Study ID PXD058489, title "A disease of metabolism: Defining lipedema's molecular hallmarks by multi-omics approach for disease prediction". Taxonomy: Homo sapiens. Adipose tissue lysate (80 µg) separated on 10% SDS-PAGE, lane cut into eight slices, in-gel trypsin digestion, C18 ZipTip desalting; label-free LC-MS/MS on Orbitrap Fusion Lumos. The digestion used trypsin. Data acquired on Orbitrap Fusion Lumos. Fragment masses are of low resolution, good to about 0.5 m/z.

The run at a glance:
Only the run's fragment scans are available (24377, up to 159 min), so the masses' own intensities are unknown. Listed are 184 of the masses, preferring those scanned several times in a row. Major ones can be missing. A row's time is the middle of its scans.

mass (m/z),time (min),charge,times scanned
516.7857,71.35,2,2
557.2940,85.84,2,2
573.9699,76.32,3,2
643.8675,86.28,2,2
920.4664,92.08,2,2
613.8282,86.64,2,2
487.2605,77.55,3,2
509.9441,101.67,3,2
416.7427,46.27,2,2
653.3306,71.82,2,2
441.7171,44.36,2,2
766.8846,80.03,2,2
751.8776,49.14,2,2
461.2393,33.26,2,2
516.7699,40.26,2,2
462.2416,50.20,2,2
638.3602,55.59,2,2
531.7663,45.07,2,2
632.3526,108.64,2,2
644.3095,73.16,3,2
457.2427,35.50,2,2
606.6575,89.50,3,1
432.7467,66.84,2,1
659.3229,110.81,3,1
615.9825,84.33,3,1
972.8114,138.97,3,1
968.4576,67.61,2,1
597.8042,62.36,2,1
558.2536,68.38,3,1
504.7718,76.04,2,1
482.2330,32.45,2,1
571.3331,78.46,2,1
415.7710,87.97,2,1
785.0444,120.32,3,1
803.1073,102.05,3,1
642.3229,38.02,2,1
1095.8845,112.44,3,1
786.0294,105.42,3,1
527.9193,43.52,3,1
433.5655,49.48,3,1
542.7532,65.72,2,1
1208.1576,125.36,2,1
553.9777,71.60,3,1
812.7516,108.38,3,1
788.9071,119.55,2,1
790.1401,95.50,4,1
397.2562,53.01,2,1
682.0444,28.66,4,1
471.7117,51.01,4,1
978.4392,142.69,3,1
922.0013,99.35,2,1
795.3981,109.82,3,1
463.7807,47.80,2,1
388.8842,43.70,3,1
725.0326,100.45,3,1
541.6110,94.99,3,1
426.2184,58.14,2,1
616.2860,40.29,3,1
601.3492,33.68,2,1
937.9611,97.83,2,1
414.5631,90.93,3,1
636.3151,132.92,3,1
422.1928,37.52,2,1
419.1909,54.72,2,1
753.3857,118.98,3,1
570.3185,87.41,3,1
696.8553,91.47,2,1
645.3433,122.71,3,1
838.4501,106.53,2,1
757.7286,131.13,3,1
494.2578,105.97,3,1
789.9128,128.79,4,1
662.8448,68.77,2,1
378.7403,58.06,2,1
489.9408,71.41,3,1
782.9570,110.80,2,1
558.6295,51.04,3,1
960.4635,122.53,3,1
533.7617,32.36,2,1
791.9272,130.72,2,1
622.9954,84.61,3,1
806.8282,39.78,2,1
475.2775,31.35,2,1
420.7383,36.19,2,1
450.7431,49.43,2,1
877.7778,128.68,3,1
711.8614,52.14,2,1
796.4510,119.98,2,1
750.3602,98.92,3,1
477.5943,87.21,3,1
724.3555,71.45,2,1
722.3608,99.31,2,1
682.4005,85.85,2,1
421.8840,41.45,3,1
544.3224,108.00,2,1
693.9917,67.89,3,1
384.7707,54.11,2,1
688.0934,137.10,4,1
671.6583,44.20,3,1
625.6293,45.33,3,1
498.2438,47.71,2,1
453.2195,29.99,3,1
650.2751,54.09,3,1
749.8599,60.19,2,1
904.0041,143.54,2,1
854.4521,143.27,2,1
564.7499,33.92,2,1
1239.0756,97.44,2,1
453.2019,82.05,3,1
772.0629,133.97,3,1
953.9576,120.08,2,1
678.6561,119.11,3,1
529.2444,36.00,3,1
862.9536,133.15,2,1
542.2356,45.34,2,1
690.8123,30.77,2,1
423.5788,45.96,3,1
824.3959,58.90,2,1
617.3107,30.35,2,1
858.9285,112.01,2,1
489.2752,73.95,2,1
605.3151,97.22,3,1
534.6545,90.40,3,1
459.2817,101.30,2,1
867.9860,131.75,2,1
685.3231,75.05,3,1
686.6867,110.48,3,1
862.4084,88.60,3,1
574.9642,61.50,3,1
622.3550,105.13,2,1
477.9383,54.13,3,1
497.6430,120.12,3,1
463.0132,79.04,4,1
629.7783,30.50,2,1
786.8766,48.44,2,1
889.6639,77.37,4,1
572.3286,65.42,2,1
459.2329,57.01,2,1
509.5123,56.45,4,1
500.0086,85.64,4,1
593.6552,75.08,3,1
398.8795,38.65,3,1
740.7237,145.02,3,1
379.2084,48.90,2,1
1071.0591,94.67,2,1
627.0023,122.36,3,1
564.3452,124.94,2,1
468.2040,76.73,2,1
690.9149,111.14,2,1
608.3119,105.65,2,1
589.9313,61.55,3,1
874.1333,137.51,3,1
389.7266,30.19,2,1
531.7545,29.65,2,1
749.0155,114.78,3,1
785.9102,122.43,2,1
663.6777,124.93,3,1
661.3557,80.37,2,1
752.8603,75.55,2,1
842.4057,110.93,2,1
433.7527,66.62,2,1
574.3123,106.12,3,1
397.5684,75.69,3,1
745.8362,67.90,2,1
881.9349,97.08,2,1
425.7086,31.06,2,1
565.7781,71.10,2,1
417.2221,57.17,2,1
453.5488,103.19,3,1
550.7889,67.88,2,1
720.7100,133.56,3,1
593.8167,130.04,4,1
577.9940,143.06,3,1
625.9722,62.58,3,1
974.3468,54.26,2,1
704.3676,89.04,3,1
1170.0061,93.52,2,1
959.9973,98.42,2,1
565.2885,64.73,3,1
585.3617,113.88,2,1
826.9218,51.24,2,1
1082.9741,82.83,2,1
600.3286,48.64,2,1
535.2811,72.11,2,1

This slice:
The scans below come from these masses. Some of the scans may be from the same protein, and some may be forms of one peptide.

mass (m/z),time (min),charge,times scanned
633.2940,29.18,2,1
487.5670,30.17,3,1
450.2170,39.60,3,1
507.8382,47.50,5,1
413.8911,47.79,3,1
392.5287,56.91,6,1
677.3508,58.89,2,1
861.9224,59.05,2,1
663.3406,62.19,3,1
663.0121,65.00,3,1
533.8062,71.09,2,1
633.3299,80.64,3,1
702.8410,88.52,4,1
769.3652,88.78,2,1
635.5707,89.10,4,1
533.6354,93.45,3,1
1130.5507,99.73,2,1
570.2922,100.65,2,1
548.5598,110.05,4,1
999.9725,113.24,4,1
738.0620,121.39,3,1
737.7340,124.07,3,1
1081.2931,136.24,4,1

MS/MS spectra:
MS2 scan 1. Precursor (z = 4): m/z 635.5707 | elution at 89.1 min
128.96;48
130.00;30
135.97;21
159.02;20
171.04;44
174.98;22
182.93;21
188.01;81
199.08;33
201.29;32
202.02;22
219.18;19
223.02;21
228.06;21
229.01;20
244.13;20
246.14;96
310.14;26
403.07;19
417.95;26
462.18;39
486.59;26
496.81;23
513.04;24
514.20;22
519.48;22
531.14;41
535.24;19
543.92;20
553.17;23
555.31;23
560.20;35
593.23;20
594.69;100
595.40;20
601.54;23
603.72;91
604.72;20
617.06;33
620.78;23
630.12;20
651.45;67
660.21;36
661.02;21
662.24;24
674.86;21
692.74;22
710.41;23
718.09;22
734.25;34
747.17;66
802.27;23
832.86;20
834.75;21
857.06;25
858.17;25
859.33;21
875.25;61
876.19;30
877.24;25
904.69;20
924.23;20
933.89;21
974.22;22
Fragment ions:
174.98,y1
228.06,y2-H2O
244.13,b2
246.14,y2
417.95,y4
462.18,b9++
513.04,y5-H2O
531.14,y5
560.20,b11++
594.69,b12-H2O++
603.72,b12++
651.45,b13-H2O++ or b6
660.21,y6
734.25,b14++
747.17,y7
832.86,b16++
875.25,y8
876.19,y8 13C
974.22,y9
Shortlist:
1) KN(deam)GNHVANSPVSIM(ox)VVQSEIGDAR - fairly high
From: Filamin-B (FLNB, O75369)

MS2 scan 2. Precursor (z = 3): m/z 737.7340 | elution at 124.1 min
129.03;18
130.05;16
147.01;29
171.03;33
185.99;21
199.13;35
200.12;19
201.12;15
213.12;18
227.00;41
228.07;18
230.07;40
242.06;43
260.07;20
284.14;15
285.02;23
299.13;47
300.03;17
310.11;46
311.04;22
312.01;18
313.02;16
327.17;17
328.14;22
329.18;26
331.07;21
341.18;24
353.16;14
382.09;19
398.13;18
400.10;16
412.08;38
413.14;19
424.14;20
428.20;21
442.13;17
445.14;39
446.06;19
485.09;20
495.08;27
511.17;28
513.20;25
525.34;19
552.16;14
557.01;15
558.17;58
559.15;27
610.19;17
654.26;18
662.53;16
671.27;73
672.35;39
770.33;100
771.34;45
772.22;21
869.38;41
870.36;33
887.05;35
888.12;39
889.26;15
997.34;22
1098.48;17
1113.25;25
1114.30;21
Fragment ions:
129.03,y1-H2O
147.01,y1
171.03,b2
242.06,b3 or y2-H2O
260.07,y2
331.07,y3
382.09,b5-H2O
400.10,b5
445.14,y4
495.08,b6-H2O
513.20,b6
552.16,b7-H2O
557.01,b12++
558.17,y5
559.15,y5 13C
671.27,y6
672.35,y6 13C
770.33,y7
771.34,y7 13C
869.38,y8
887.05,b10
997.34,y9
1098.48,y10
1113.25,b12
1114.30,b12 13C
Shortlist:
1) LGAASLGSDDPETQVVLINAIK - high
From: Talin-2 (TLN2, Q9Y4G6)

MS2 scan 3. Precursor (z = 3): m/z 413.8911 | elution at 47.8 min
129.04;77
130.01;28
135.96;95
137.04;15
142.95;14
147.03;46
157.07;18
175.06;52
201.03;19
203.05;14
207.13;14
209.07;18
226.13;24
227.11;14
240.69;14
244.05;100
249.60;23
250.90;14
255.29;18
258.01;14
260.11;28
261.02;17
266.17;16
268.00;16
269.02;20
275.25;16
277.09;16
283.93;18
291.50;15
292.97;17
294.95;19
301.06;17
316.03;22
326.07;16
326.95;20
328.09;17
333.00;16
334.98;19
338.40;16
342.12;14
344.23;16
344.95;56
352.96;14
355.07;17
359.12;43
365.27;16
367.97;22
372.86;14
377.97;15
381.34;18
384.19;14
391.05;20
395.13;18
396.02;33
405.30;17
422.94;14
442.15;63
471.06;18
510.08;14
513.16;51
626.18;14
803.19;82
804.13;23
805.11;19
Fragment ions:
129.04,y1-H2O
135.96,Y immonium
147.03,y1
201.03,a2
260.11,y2
291.50,y5++
405.30,y3-H2O
442.15,y8++
Shortlist:
1) IDKNSTASYLK - high
From: Cordon-bleu protein-like 1 (COBLL1, Q53SF7)

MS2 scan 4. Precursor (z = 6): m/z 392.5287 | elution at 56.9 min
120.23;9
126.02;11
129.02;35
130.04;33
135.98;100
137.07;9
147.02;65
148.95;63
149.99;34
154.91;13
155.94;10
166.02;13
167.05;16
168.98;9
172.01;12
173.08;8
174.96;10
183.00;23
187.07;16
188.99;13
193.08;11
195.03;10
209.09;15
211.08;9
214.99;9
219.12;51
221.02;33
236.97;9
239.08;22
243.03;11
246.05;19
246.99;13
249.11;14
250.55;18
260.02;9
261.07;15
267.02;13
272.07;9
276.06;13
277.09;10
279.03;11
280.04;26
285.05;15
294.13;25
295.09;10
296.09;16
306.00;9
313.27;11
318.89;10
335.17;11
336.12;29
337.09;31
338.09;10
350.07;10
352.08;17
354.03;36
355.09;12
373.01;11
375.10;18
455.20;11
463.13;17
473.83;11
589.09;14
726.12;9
Fragment ions:
120.23,F immonium
129.02,y1-H2O
135.98,Y immonium
147.02,y1
193.08,a2
221.02,b2
294.13,y2
335.17,b3
463.13,b4
589.09,y5
726.12,y6
Shortlist:
1) YGNQVSEHTLGTVHTHSAHFK - fairly high
From: Amine oxidase [copper-containing] 3 (AOC3, Q16853)

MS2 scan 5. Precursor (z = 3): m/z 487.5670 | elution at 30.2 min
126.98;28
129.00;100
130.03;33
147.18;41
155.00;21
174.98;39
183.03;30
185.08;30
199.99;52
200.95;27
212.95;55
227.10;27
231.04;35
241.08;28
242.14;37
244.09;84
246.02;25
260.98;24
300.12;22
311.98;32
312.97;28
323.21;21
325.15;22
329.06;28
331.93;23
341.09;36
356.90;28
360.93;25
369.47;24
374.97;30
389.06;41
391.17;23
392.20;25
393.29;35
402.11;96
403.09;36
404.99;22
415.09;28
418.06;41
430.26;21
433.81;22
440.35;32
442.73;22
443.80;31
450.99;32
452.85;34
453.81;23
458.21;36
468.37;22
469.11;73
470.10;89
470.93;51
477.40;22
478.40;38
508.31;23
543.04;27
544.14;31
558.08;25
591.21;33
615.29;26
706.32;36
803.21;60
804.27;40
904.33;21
Fragment ions:
129.00,y1-H2O
147.18,y1
231.04,a2
241.08,b2-H2O
260.98,y2
389.06,y3
402.11,y7++
452.85,y8++
458.21,b4
591.21,y5
706.32,y6
803.21,y7
804.27,y7 13C
904.33,y8
Shortlist:
1) EEAQVTPDSDKNK - high
From: Filamin-B (FLNB, O75369)

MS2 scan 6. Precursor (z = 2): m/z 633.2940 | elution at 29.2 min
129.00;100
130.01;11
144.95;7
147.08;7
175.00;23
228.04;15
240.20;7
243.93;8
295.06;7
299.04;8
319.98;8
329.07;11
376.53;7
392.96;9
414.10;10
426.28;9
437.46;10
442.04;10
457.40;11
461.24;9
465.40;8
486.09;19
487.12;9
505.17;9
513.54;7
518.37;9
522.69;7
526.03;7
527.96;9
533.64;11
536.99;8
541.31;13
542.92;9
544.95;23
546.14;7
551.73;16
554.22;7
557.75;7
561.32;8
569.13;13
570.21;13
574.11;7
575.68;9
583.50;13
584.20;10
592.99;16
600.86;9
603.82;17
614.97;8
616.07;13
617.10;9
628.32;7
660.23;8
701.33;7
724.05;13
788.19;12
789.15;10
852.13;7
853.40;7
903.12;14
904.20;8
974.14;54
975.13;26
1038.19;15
Fragment ions:
175.00,y1
228.04,b2
299.04,b3
392.96,y3
414.10,b4
724.05,y6
852.13,y7
1038.19,y9
Shortlist:
1) VKADQDSEAM(ox)R - high
From: Talin-2 (TLN2, Q9Y4G6)

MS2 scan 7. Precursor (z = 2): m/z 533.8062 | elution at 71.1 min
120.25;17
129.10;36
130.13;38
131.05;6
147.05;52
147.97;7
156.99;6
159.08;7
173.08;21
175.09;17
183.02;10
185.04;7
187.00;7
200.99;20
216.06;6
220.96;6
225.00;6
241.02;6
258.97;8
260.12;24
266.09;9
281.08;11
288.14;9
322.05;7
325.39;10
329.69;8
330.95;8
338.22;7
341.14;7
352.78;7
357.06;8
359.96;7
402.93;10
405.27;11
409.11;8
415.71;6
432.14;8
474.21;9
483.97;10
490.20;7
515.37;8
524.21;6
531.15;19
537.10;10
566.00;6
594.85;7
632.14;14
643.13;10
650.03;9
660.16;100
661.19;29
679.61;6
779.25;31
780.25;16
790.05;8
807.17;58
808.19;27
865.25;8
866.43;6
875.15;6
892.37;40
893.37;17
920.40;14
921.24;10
Fragment ions: no ion series assigned
Shortlist: no confident match

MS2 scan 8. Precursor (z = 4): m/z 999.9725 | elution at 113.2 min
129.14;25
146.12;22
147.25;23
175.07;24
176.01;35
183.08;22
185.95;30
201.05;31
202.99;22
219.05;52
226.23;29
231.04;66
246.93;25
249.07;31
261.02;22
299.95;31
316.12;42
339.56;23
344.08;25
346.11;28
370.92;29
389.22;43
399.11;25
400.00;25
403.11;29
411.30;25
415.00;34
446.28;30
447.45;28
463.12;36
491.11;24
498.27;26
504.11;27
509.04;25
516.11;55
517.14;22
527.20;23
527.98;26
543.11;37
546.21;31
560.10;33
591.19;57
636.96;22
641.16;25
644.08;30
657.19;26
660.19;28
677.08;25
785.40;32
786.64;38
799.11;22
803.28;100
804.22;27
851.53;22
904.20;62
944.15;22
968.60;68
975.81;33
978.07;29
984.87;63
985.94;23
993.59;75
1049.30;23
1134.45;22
Compared with scan 5, this peptide measures about 2536.18 Da heavier. Recurring here: scan 5's y2, y3, y5, y7 and y8.
Fragment ions:
231.04,b2-H2O
249.07,b2
261.02,y2
389.22,y3
463.12,b4
504.11,y4
546.21,b5-H2O
591.19,y5
803.28,y7
804.22,y7 13C
904.20,y8
993.59,y18++
Shortlist:
1) FTVDTISAGQGDVMVFVEDPEGNKEEAQVTPDSDKNK - fairly high
From: Filamin-B (FLNB, O75369)

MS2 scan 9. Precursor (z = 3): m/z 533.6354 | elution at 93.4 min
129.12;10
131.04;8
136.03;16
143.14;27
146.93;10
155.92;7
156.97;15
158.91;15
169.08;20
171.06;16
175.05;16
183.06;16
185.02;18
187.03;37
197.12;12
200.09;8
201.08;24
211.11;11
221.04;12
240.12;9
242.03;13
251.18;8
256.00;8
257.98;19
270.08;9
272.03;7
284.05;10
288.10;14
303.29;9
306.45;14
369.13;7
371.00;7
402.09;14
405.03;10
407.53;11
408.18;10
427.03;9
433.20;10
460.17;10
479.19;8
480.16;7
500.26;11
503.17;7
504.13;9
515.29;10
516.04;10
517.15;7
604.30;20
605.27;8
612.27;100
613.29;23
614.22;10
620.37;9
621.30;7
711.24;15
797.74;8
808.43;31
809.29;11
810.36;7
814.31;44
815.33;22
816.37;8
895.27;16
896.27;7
Fragment ions:
156.97,y1-H2O
158.91,W immonium
175.05,y1
201.08,a2
303.29,y2
402.09,y3
407.53,y7++
503.17,y4
604.30,y5
605.27,y5 13C
814.31,y7
815.33,y7 13C
Shortlist:
1) EVLQEWPLTTVKR - high
From: Talin-2 (TLN2, Q9Y4G6)

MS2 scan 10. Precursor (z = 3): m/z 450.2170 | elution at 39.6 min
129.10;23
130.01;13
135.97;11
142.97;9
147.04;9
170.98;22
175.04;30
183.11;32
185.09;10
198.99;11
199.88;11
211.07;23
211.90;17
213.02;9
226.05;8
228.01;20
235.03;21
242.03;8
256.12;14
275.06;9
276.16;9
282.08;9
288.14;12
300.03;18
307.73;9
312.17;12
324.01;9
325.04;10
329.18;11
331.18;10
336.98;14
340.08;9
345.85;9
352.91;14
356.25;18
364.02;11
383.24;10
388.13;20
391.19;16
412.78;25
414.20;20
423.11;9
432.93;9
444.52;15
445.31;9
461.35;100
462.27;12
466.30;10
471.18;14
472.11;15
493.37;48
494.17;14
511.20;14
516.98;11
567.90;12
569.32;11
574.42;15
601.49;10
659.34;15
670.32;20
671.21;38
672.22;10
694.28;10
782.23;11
Fragment ions:
175.04,y1
235.03,b2
331.18,y2
352.91,y5++
364.02,b3
461.35,b4
462.27,b4 13C
493.37,y8++
574.42,b5
601.49,y10++
Shortlist:
1) M(ox)SEPIAEPM(ox)RR - high
From: Hormone-sensitive lipase (LIPE, Q05469)

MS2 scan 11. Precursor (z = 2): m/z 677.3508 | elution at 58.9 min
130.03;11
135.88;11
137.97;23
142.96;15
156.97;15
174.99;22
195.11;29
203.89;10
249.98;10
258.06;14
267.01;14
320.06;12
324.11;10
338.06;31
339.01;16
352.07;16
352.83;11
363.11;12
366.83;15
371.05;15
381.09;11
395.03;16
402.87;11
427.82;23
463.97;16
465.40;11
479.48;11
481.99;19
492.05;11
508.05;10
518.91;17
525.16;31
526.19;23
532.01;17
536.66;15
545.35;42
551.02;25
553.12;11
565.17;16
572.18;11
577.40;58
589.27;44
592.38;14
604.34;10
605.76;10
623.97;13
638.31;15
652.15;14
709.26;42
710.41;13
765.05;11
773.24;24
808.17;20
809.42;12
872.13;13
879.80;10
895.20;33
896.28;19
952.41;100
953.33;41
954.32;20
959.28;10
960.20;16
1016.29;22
Fragment ions:
156.97,y1-H2O
174.99,y1
320.06,b3-H2O
338.06,b3
395.03,b4
463.97,b5-H2O
481.99,b5
492.05,y4
572.18,y5-NH3
577.40,y11++
589.27,y5
652.15,b7
773.24,y7
959.28,y9
1016.29,y10
Shortlist:
1) AEHGSVALPAVM(ox)R - high
From: Talin-2 (TLN2, Q9Y4G6)

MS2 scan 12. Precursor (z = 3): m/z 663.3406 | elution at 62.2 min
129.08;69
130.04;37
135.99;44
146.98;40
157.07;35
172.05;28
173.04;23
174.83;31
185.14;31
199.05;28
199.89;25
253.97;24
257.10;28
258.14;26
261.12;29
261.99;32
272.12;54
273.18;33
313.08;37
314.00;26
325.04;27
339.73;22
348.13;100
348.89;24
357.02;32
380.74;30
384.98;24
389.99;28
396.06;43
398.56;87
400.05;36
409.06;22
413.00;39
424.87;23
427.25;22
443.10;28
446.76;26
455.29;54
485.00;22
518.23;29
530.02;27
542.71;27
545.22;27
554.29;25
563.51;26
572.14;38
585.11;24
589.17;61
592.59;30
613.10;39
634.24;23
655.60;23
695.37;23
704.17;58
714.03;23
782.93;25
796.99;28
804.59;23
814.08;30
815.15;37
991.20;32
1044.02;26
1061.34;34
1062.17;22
Fragment ions:
146.98,y1
172.05,a2
253.97,b3-NH3
261.12,y2
325.04,b4-NH3
348.13,y3
396.06,b5-NH3
413.00,b5
455.29,b10-H2O++
518.23,y5
585.11,b7
589.17,y6
704.17,y7
1061.34,y11
1062.17,y11 13C
Shortlist:
1) QAAAAATQTIAASQN(deam)AAVSNK - fairly high
From: Talin-2 (TLN2, Q9Y4G6)

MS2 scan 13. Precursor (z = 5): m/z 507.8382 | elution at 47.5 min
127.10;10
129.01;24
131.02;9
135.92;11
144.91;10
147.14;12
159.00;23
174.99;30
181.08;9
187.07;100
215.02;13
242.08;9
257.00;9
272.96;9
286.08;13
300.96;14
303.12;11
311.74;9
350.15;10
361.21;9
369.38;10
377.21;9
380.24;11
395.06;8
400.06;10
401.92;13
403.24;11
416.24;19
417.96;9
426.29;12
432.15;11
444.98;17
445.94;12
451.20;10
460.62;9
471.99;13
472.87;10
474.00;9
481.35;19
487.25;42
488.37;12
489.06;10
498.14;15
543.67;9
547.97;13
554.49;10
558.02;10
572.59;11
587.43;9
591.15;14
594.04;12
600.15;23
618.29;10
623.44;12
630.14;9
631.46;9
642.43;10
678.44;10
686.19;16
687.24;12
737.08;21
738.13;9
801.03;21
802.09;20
Fragment ions:
135.92,Y immonium
174.99,y1
272.96,a2
300.96,b2
303.12,y2
416.24,y3
487.25,y4
488.37,y4 13C
600.15,b5 or y5
737.08,b6 or b14-H2O++
Shortlist:
1) HYEAVHDAGN(deam)DSGHGGESNLALKR - low
2) HYEAVHDAGNDSGHGGESN(deam)LALKR - very low
These differ only in where the modification sits.
From: Early endosome antigen 1 (EEA1, Q15075)

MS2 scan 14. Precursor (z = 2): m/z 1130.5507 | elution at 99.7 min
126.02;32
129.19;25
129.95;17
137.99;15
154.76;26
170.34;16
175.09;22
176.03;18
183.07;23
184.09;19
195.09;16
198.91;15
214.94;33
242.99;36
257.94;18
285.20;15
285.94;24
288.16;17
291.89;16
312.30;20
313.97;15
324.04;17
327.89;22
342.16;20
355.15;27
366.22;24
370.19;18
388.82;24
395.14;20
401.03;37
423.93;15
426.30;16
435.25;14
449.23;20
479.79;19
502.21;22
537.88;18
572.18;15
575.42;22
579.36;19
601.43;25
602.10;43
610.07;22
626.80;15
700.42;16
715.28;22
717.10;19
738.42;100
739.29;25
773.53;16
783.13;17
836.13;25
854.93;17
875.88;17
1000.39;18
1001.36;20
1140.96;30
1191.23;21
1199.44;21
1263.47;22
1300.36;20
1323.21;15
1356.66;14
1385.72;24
Fragment ions:
175.09,y1
214.94,a2
242.99,b2
288.16,y2
313.97,a3
324.04,b3-H2O
342.16,b3
395.14,b4-H2O
401.03,y3
502.21,y4
601.43,y5
738.42,y6
739.29,y6 13C
1000.39,y8
1300.36,y11
Shortlist:
1) ELVASSPEM(ox)GQDFDHVTLLR - high
From: Spectrin beta chain, erythrocytic (SPTB, P11277)

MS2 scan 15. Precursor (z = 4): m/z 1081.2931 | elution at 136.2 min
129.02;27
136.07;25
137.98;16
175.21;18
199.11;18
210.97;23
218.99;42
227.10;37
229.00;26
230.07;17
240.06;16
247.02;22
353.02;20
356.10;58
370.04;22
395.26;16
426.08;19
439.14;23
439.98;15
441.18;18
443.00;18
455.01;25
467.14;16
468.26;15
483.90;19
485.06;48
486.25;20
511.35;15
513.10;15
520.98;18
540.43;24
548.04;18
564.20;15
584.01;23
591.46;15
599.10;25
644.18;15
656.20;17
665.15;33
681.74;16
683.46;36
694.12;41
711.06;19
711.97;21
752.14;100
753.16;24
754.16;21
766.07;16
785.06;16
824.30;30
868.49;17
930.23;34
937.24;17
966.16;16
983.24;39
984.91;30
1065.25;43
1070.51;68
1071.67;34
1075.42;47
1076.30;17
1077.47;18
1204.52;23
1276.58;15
Fragment ions:
129.02,y1-H2O
136.07,Y immonium
439.14,y3
665.15,b6-H2O
752.14,y6
753.16,y6 13C
983.24,b9
1070.51,y19++
1075.42,y9
1076.30,y9 13C
1276.58,b24++
Shortlist:
1) VTYM(ox)TAQGDPEEEVIGTVM(ox)VPGSQNNLLLKPLLPDTEYK - fairly high
From: Collagen alpha-1(XIV) chain (COL14A1, Q05707)

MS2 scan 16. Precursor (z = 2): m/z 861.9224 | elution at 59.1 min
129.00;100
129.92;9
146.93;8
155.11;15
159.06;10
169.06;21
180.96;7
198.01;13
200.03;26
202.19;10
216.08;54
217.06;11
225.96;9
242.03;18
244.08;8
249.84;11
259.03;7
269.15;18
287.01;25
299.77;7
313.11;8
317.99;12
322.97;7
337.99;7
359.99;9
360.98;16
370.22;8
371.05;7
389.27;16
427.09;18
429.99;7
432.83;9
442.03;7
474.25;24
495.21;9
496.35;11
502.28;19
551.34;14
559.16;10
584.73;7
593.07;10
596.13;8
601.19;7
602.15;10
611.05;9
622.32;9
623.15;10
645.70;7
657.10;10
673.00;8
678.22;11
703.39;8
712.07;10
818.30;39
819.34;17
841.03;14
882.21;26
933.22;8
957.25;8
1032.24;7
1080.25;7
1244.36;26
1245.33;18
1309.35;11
Fragment ions:
129.00,b2
146.93,y1
200.03,b3
242.03,y2-H2O
259.03,a4
269.15,b4-H2O
287.01,b4
370.22,y3-H2O
495.21,b6-NH3
551.34,y4
593.07,b7-H2O
611.05,b7
645.70,y11-H2O++
882.21,y7
Shortlist:
1) GAASKPVDDPSM(ox)YQLK - fairly high
From: Talin-2 (TLN2, Q9Y4G6)

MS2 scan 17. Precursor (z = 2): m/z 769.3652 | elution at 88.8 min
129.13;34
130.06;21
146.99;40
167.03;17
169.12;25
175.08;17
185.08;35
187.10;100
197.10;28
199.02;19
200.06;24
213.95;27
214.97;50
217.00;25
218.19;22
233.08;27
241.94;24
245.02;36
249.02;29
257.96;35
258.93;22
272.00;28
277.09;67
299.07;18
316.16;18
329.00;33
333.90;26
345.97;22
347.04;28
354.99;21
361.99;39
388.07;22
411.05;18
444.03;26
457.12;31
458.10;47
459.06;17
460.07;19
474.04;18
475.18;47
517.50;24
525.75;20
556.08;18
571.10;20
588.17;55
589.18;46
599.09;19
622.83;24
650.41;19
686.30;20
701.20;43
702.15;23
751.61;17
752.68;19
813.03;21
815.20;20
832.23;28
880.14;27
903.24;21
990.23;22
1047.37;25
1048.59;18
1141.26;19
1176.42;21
Fragment ions:
146.99,y1
187.10,a2
200.06,y2-H2O
214.97,b2
329.00,y3-H2O
347.04,y3
361.99,b3
457.12,y4-H2O
458.10,y4-NH3
459.06,y4-NH3 13C
475.18,y4
588.17,y5
701.20,y6
702.15,y6 13C
832.23,y7
903.24,y8
1047.37,y10
1176.42,y11
Shortlist:
1) DVM(ox)EGSAMLIQEAK - high
From: Talin-2 (TLN2, Q9Y4G6)

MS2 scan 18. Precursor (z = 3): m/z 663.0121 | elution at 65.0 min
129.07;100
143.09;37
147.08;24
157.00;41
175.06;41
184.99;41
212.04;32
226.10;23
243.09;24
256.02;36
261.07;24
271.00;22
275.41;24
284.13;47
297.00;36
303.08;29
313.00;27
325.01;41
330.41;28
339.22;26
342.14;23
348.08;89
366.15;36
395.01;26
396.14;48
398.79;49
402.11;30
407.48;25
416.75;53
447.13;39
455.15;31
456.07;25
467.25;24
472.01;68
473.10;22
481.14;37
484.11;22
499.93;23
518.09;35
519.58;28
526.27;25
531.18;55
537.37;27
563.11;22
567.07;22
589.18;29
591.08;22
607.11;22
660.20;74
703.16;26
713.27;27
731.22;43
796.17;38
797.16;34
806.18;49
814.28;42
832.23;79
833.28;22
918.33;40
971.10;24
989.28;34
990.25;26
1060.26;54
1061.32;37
Relative to scan 12, this peptide measures about 0.99 Da lighter. Recurring here: that scan's y1, y2, y3, y5 and y6.
Fragment ions:
147.08,y1
243.09,a3 or y2-H2O
261.07,y2
271.00,b3
342.14,b4
348.08,y3
395.01,b5-H2O
447.13,y4
455.15,b10-H2O++
484.11,b6
499.93,b11++
518.09,y5
526.27,b12-H2O++
531.18,y11++
589.18,y6
703.16,y7
713.27,b8
814.28,b9
918.33,y9
989.28,y10
990.25,y10 13C
Shortlist:
1) QAAAAATQTIAASQNAAVSNK - high
From: Talin-2 (TLN2, Q9Y4G6)

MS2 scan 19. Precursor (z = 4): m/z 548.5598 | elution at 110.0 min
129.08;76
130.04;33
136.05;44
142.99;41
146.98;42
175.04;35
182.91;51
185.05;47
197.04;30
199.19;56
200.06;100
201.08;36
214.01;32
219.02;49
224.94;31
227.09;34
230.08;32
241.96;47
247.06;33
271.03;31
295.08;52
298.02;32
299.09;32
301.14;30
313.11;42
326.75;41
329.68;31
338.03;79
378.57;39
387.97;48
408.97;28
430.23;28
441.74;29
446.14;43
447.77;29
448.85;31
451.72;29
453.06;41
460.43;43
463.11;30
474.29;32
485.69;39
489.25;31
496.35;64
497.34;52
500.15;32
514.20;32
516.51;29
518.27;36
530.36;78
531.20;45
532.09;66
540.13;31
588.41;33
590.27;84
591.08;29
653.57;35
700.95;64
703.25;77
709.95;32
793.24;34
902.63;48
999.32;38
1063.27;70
Fragment ions:
146.98,y1
230.08,b2
387.97,y3 or b8++
451.72,b9++
590.27,b6
591.08,b6 13C
703.25,b7
793.24,y6
902.63,b17++
1063.27,y9
Shortlist:
1) TKFVGGIAQIIAAQEEM(ox)LKK - high
From: Talin-2 (TLN2, Q9Y4G6)

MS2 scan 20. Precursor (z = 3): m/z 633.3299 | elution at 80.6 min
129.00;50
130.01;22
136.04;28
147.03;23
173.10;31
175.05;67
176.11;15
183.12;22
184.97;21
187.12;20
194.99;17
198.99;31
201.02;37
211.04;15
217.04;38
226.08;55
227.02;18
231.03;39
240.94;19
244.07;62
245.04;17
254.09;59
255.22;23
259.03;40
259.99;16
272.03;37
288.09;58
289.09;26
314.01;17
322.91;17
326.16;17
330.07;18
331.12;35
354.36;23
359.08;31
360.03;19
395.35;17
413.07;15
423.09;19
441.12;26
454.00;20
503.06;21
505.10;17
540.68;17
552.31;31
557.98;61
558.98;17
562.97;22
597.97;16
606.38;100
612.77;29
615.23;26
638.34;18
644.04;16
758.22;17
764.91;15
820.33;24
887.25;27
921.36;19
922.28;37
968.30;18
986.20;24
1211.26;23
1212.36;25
Fragment ions:
129.00,y1-H2O
147.03,y1
226.08,y2-H2O
231.03,a2
240.94,b2-H2O
244.07,y2
259.03,b2
331.12,y3
441.12,b4-H2O
557.98,y10++
606.38,y11++ or b11++
758.22,y7
820.33,y15++
887.25,y8
Shortlist:
1) EELSEVPKVEAENISPK - high
From: Cordon-bleu protein-like 1 (COBLL1, Q53SF7)

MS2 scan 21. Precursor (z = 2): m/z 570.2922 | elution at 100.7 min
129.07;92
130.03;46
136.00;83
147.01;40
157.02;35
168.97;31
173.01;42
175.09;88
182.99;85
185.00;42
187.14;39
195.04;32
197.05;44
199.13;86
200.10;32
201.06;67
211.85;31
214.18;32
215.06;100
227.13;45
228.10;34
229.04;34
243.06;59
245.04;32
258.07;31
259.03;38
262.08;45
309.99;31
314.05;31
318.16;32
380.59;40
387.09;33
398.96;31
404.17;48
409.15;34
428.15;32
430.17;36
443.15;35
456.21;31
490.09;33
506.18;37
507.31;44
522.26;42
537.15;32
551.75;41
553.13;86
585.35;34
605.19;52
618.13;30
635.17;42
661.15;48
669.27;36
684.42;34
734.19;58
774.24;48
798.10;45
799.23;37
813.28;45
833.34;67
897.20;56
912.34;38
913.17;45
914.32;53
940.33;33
Fragment ions:
157.02,y1-H2O
175.09,y1
215.06,a2
243.06,b2
262.08,y2
314.05,a3
409.15,y3
522.26,y4
618.13,b5
669.27,y5
Shortlist:
1) EIVEM(ox)LFSR - high
From: Superkiller complex protein 2 (SKIC2, Q15477)

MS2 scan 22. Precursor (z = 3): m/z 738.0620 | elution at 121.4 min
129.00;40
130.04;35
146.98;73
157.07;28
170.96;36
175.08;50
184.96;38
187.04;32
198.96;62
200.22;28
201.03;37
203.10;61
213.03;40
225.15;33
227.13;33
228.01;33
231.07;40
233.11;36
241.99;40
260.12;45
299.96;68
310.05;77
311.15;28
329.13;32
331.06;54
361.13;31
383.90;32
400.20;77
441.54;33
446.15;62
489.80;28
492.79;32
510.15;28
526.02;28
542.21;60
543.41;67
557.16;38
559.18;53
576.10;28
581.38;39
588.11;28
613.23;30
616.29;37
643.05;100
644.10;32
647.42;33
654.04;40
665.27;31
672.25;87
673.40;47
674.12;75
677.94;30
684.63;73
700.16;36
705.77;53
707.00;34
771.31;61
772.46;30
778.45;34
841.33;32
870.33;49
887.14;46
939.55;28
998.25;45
Relative to scan 2, this peptide measures about 0.98 Da heavier. The peaks in common include that scan's b2, b12++, y1, y2 and y3.
Fragment ions:
146.98,y1
157.07,b4++ or y3-H2O++
170.96,b2
241.99,b3
260.12,y2
331.06,y3
446.15,y4
492.79,b11++
557.16,b12++
559.18,y5
672.25,y6
673.40,y6 13C
771.31,y7
772.46,y7 13C
778.45,y14++
870.33,y8
Shortlist:
1) LGAASLGSDDPETQVVLIN(deam)AIK - high
From: Talin-2 (TLN2, Q9Y4G6)

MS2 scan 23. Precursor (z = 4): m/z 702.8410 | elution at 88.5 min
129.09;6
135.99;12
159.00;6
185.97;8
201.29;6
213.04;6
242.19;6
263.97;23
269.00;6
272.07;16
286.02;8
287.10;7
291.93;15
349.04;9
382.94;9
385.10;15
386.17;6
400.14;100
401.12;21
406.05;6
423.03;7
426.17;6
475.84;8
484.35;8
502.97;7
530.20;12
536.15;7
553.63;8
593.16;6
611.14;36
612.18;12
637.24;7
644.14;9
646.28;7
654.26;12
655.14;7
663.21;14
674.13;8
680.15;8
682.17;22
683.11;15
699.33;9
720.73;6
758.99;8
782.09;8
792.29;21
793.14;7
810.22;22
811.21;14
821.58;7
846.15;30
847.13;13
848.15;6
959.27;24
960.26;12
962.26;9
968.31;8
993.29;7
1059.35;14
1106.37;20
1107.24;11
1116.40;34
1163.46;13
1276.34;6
Fragment ions:
135.99,Y immonium
269.00,b2-NH3
286.02,b2
385.10,b3
400.14,y3
401.12,y3 13C
553.63,y9++
593.16,b5-H2O
611.14,b5
612.18,b5 13C
644.14,y5
682.17,b6
720.73,y12++
792.29,b7-H2O
810.22,b7
811.21,b7 13C
846.15,y7
847.13,y7 13C
959.27,y8
960.26,y8 13C
968.31,b9
1106.37,y9
1107.24,y9 13C
Shortlist:
1) ERVPEAQTGQASDYGLFLSDEDPRK - high
From: Talin-2 (TLN2, Q9Y4G6)

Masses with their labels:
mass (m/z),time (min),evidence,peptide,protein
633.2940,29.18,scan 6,VKADQDSEAM(ox)R,TLN2
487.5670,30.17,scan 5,EEAQVTPDSDKNK,FLNB
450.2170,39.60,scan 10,M(ox)SEPIAEPM(ox)RR,LIPE
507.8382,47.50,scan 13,HYEAVHDAGN(deam)DSGHGGESNLALKR (site uncertain),EEA1
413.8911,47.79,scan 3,IDKNSTASYLK,COBLL1
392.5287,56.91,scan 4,YGNQVSEHTLGTVHTHSAHFK,AOC3
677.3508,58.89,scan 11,AEHGSVALPAVM(ox)R,TLN2
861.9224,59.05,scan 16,GAASKPVDDPSM(ox)YQLK,TLN2
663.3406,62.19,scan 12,QAAAAATQTIAASQN(deam)AAVSNK,TLN2
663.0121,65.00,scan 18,QAAAAATQTIAASQNAAVSNK,TLN2
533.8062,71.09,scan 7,no label,-
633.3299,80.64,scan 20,EELSEVPKVEAENISPK,COBLL1
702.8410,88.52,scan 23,ERVPEAQTGQASDYGLFLSDEDPRK,TLN2
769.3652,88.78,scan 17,DVM(ox)EGSAMLIQEAK,TLN2
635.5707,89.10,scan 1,KN(deam)GNHVANSPVSIM(ox)VVQSEIGDAR,FLNB
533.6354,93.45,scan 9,EVLQEWPLTTVKR,TLN2
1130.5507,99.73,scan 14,ELVASSPEM(ox)GQDFDHVTLLR,SPTB
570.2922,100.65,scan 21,EIVEM(ox)LFSR,SKIC2
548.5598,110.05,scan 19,TKFVGGIAQIIAAQEEM(ox)LKK,TLN2
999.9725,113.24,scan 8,FTVDTISAGQGDVMVFVEDPEGNKEEAQVTPDSDKNK,FLNB
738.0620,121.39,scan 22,LGAASLGSDDPETQVVLIN(deam)AIK,TLN2
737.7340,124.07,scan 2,LGAASLGSDDPETQVVLINAIK,TLN2
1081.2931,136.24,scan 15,VTYM(ox)TAQGDPEEEVIGTVM(ox)VPGSQNNLLLKPLLPDTEYK,COL14A1

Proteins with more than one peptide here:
- Scans 1, 5 and 8: 3 peptides of Filamin-B (FLNB, O75369). These scans cover residues 277-313 and 1980-2003 of its 2602 residues.
- Scans 2, 6, 9, 11, 12, 16, 17, 18, 19, 22 and 23: 9 peptides of Talin-2 (TLN2, Q9Y4G6). These scans cover residues 36-60, 349-361, 445-457, 926-946, 1159-1172, 2065-2086, 2101-2116, 2445-2455 and 2492-2511 of its 2542 residues.
- Scans 3 and 20: 2 peptides of Cordon-bleu protein-like 1 (COBLL1, Q53SF7). These scans cover residues 424-440 and 692-702 of its 1128 residues.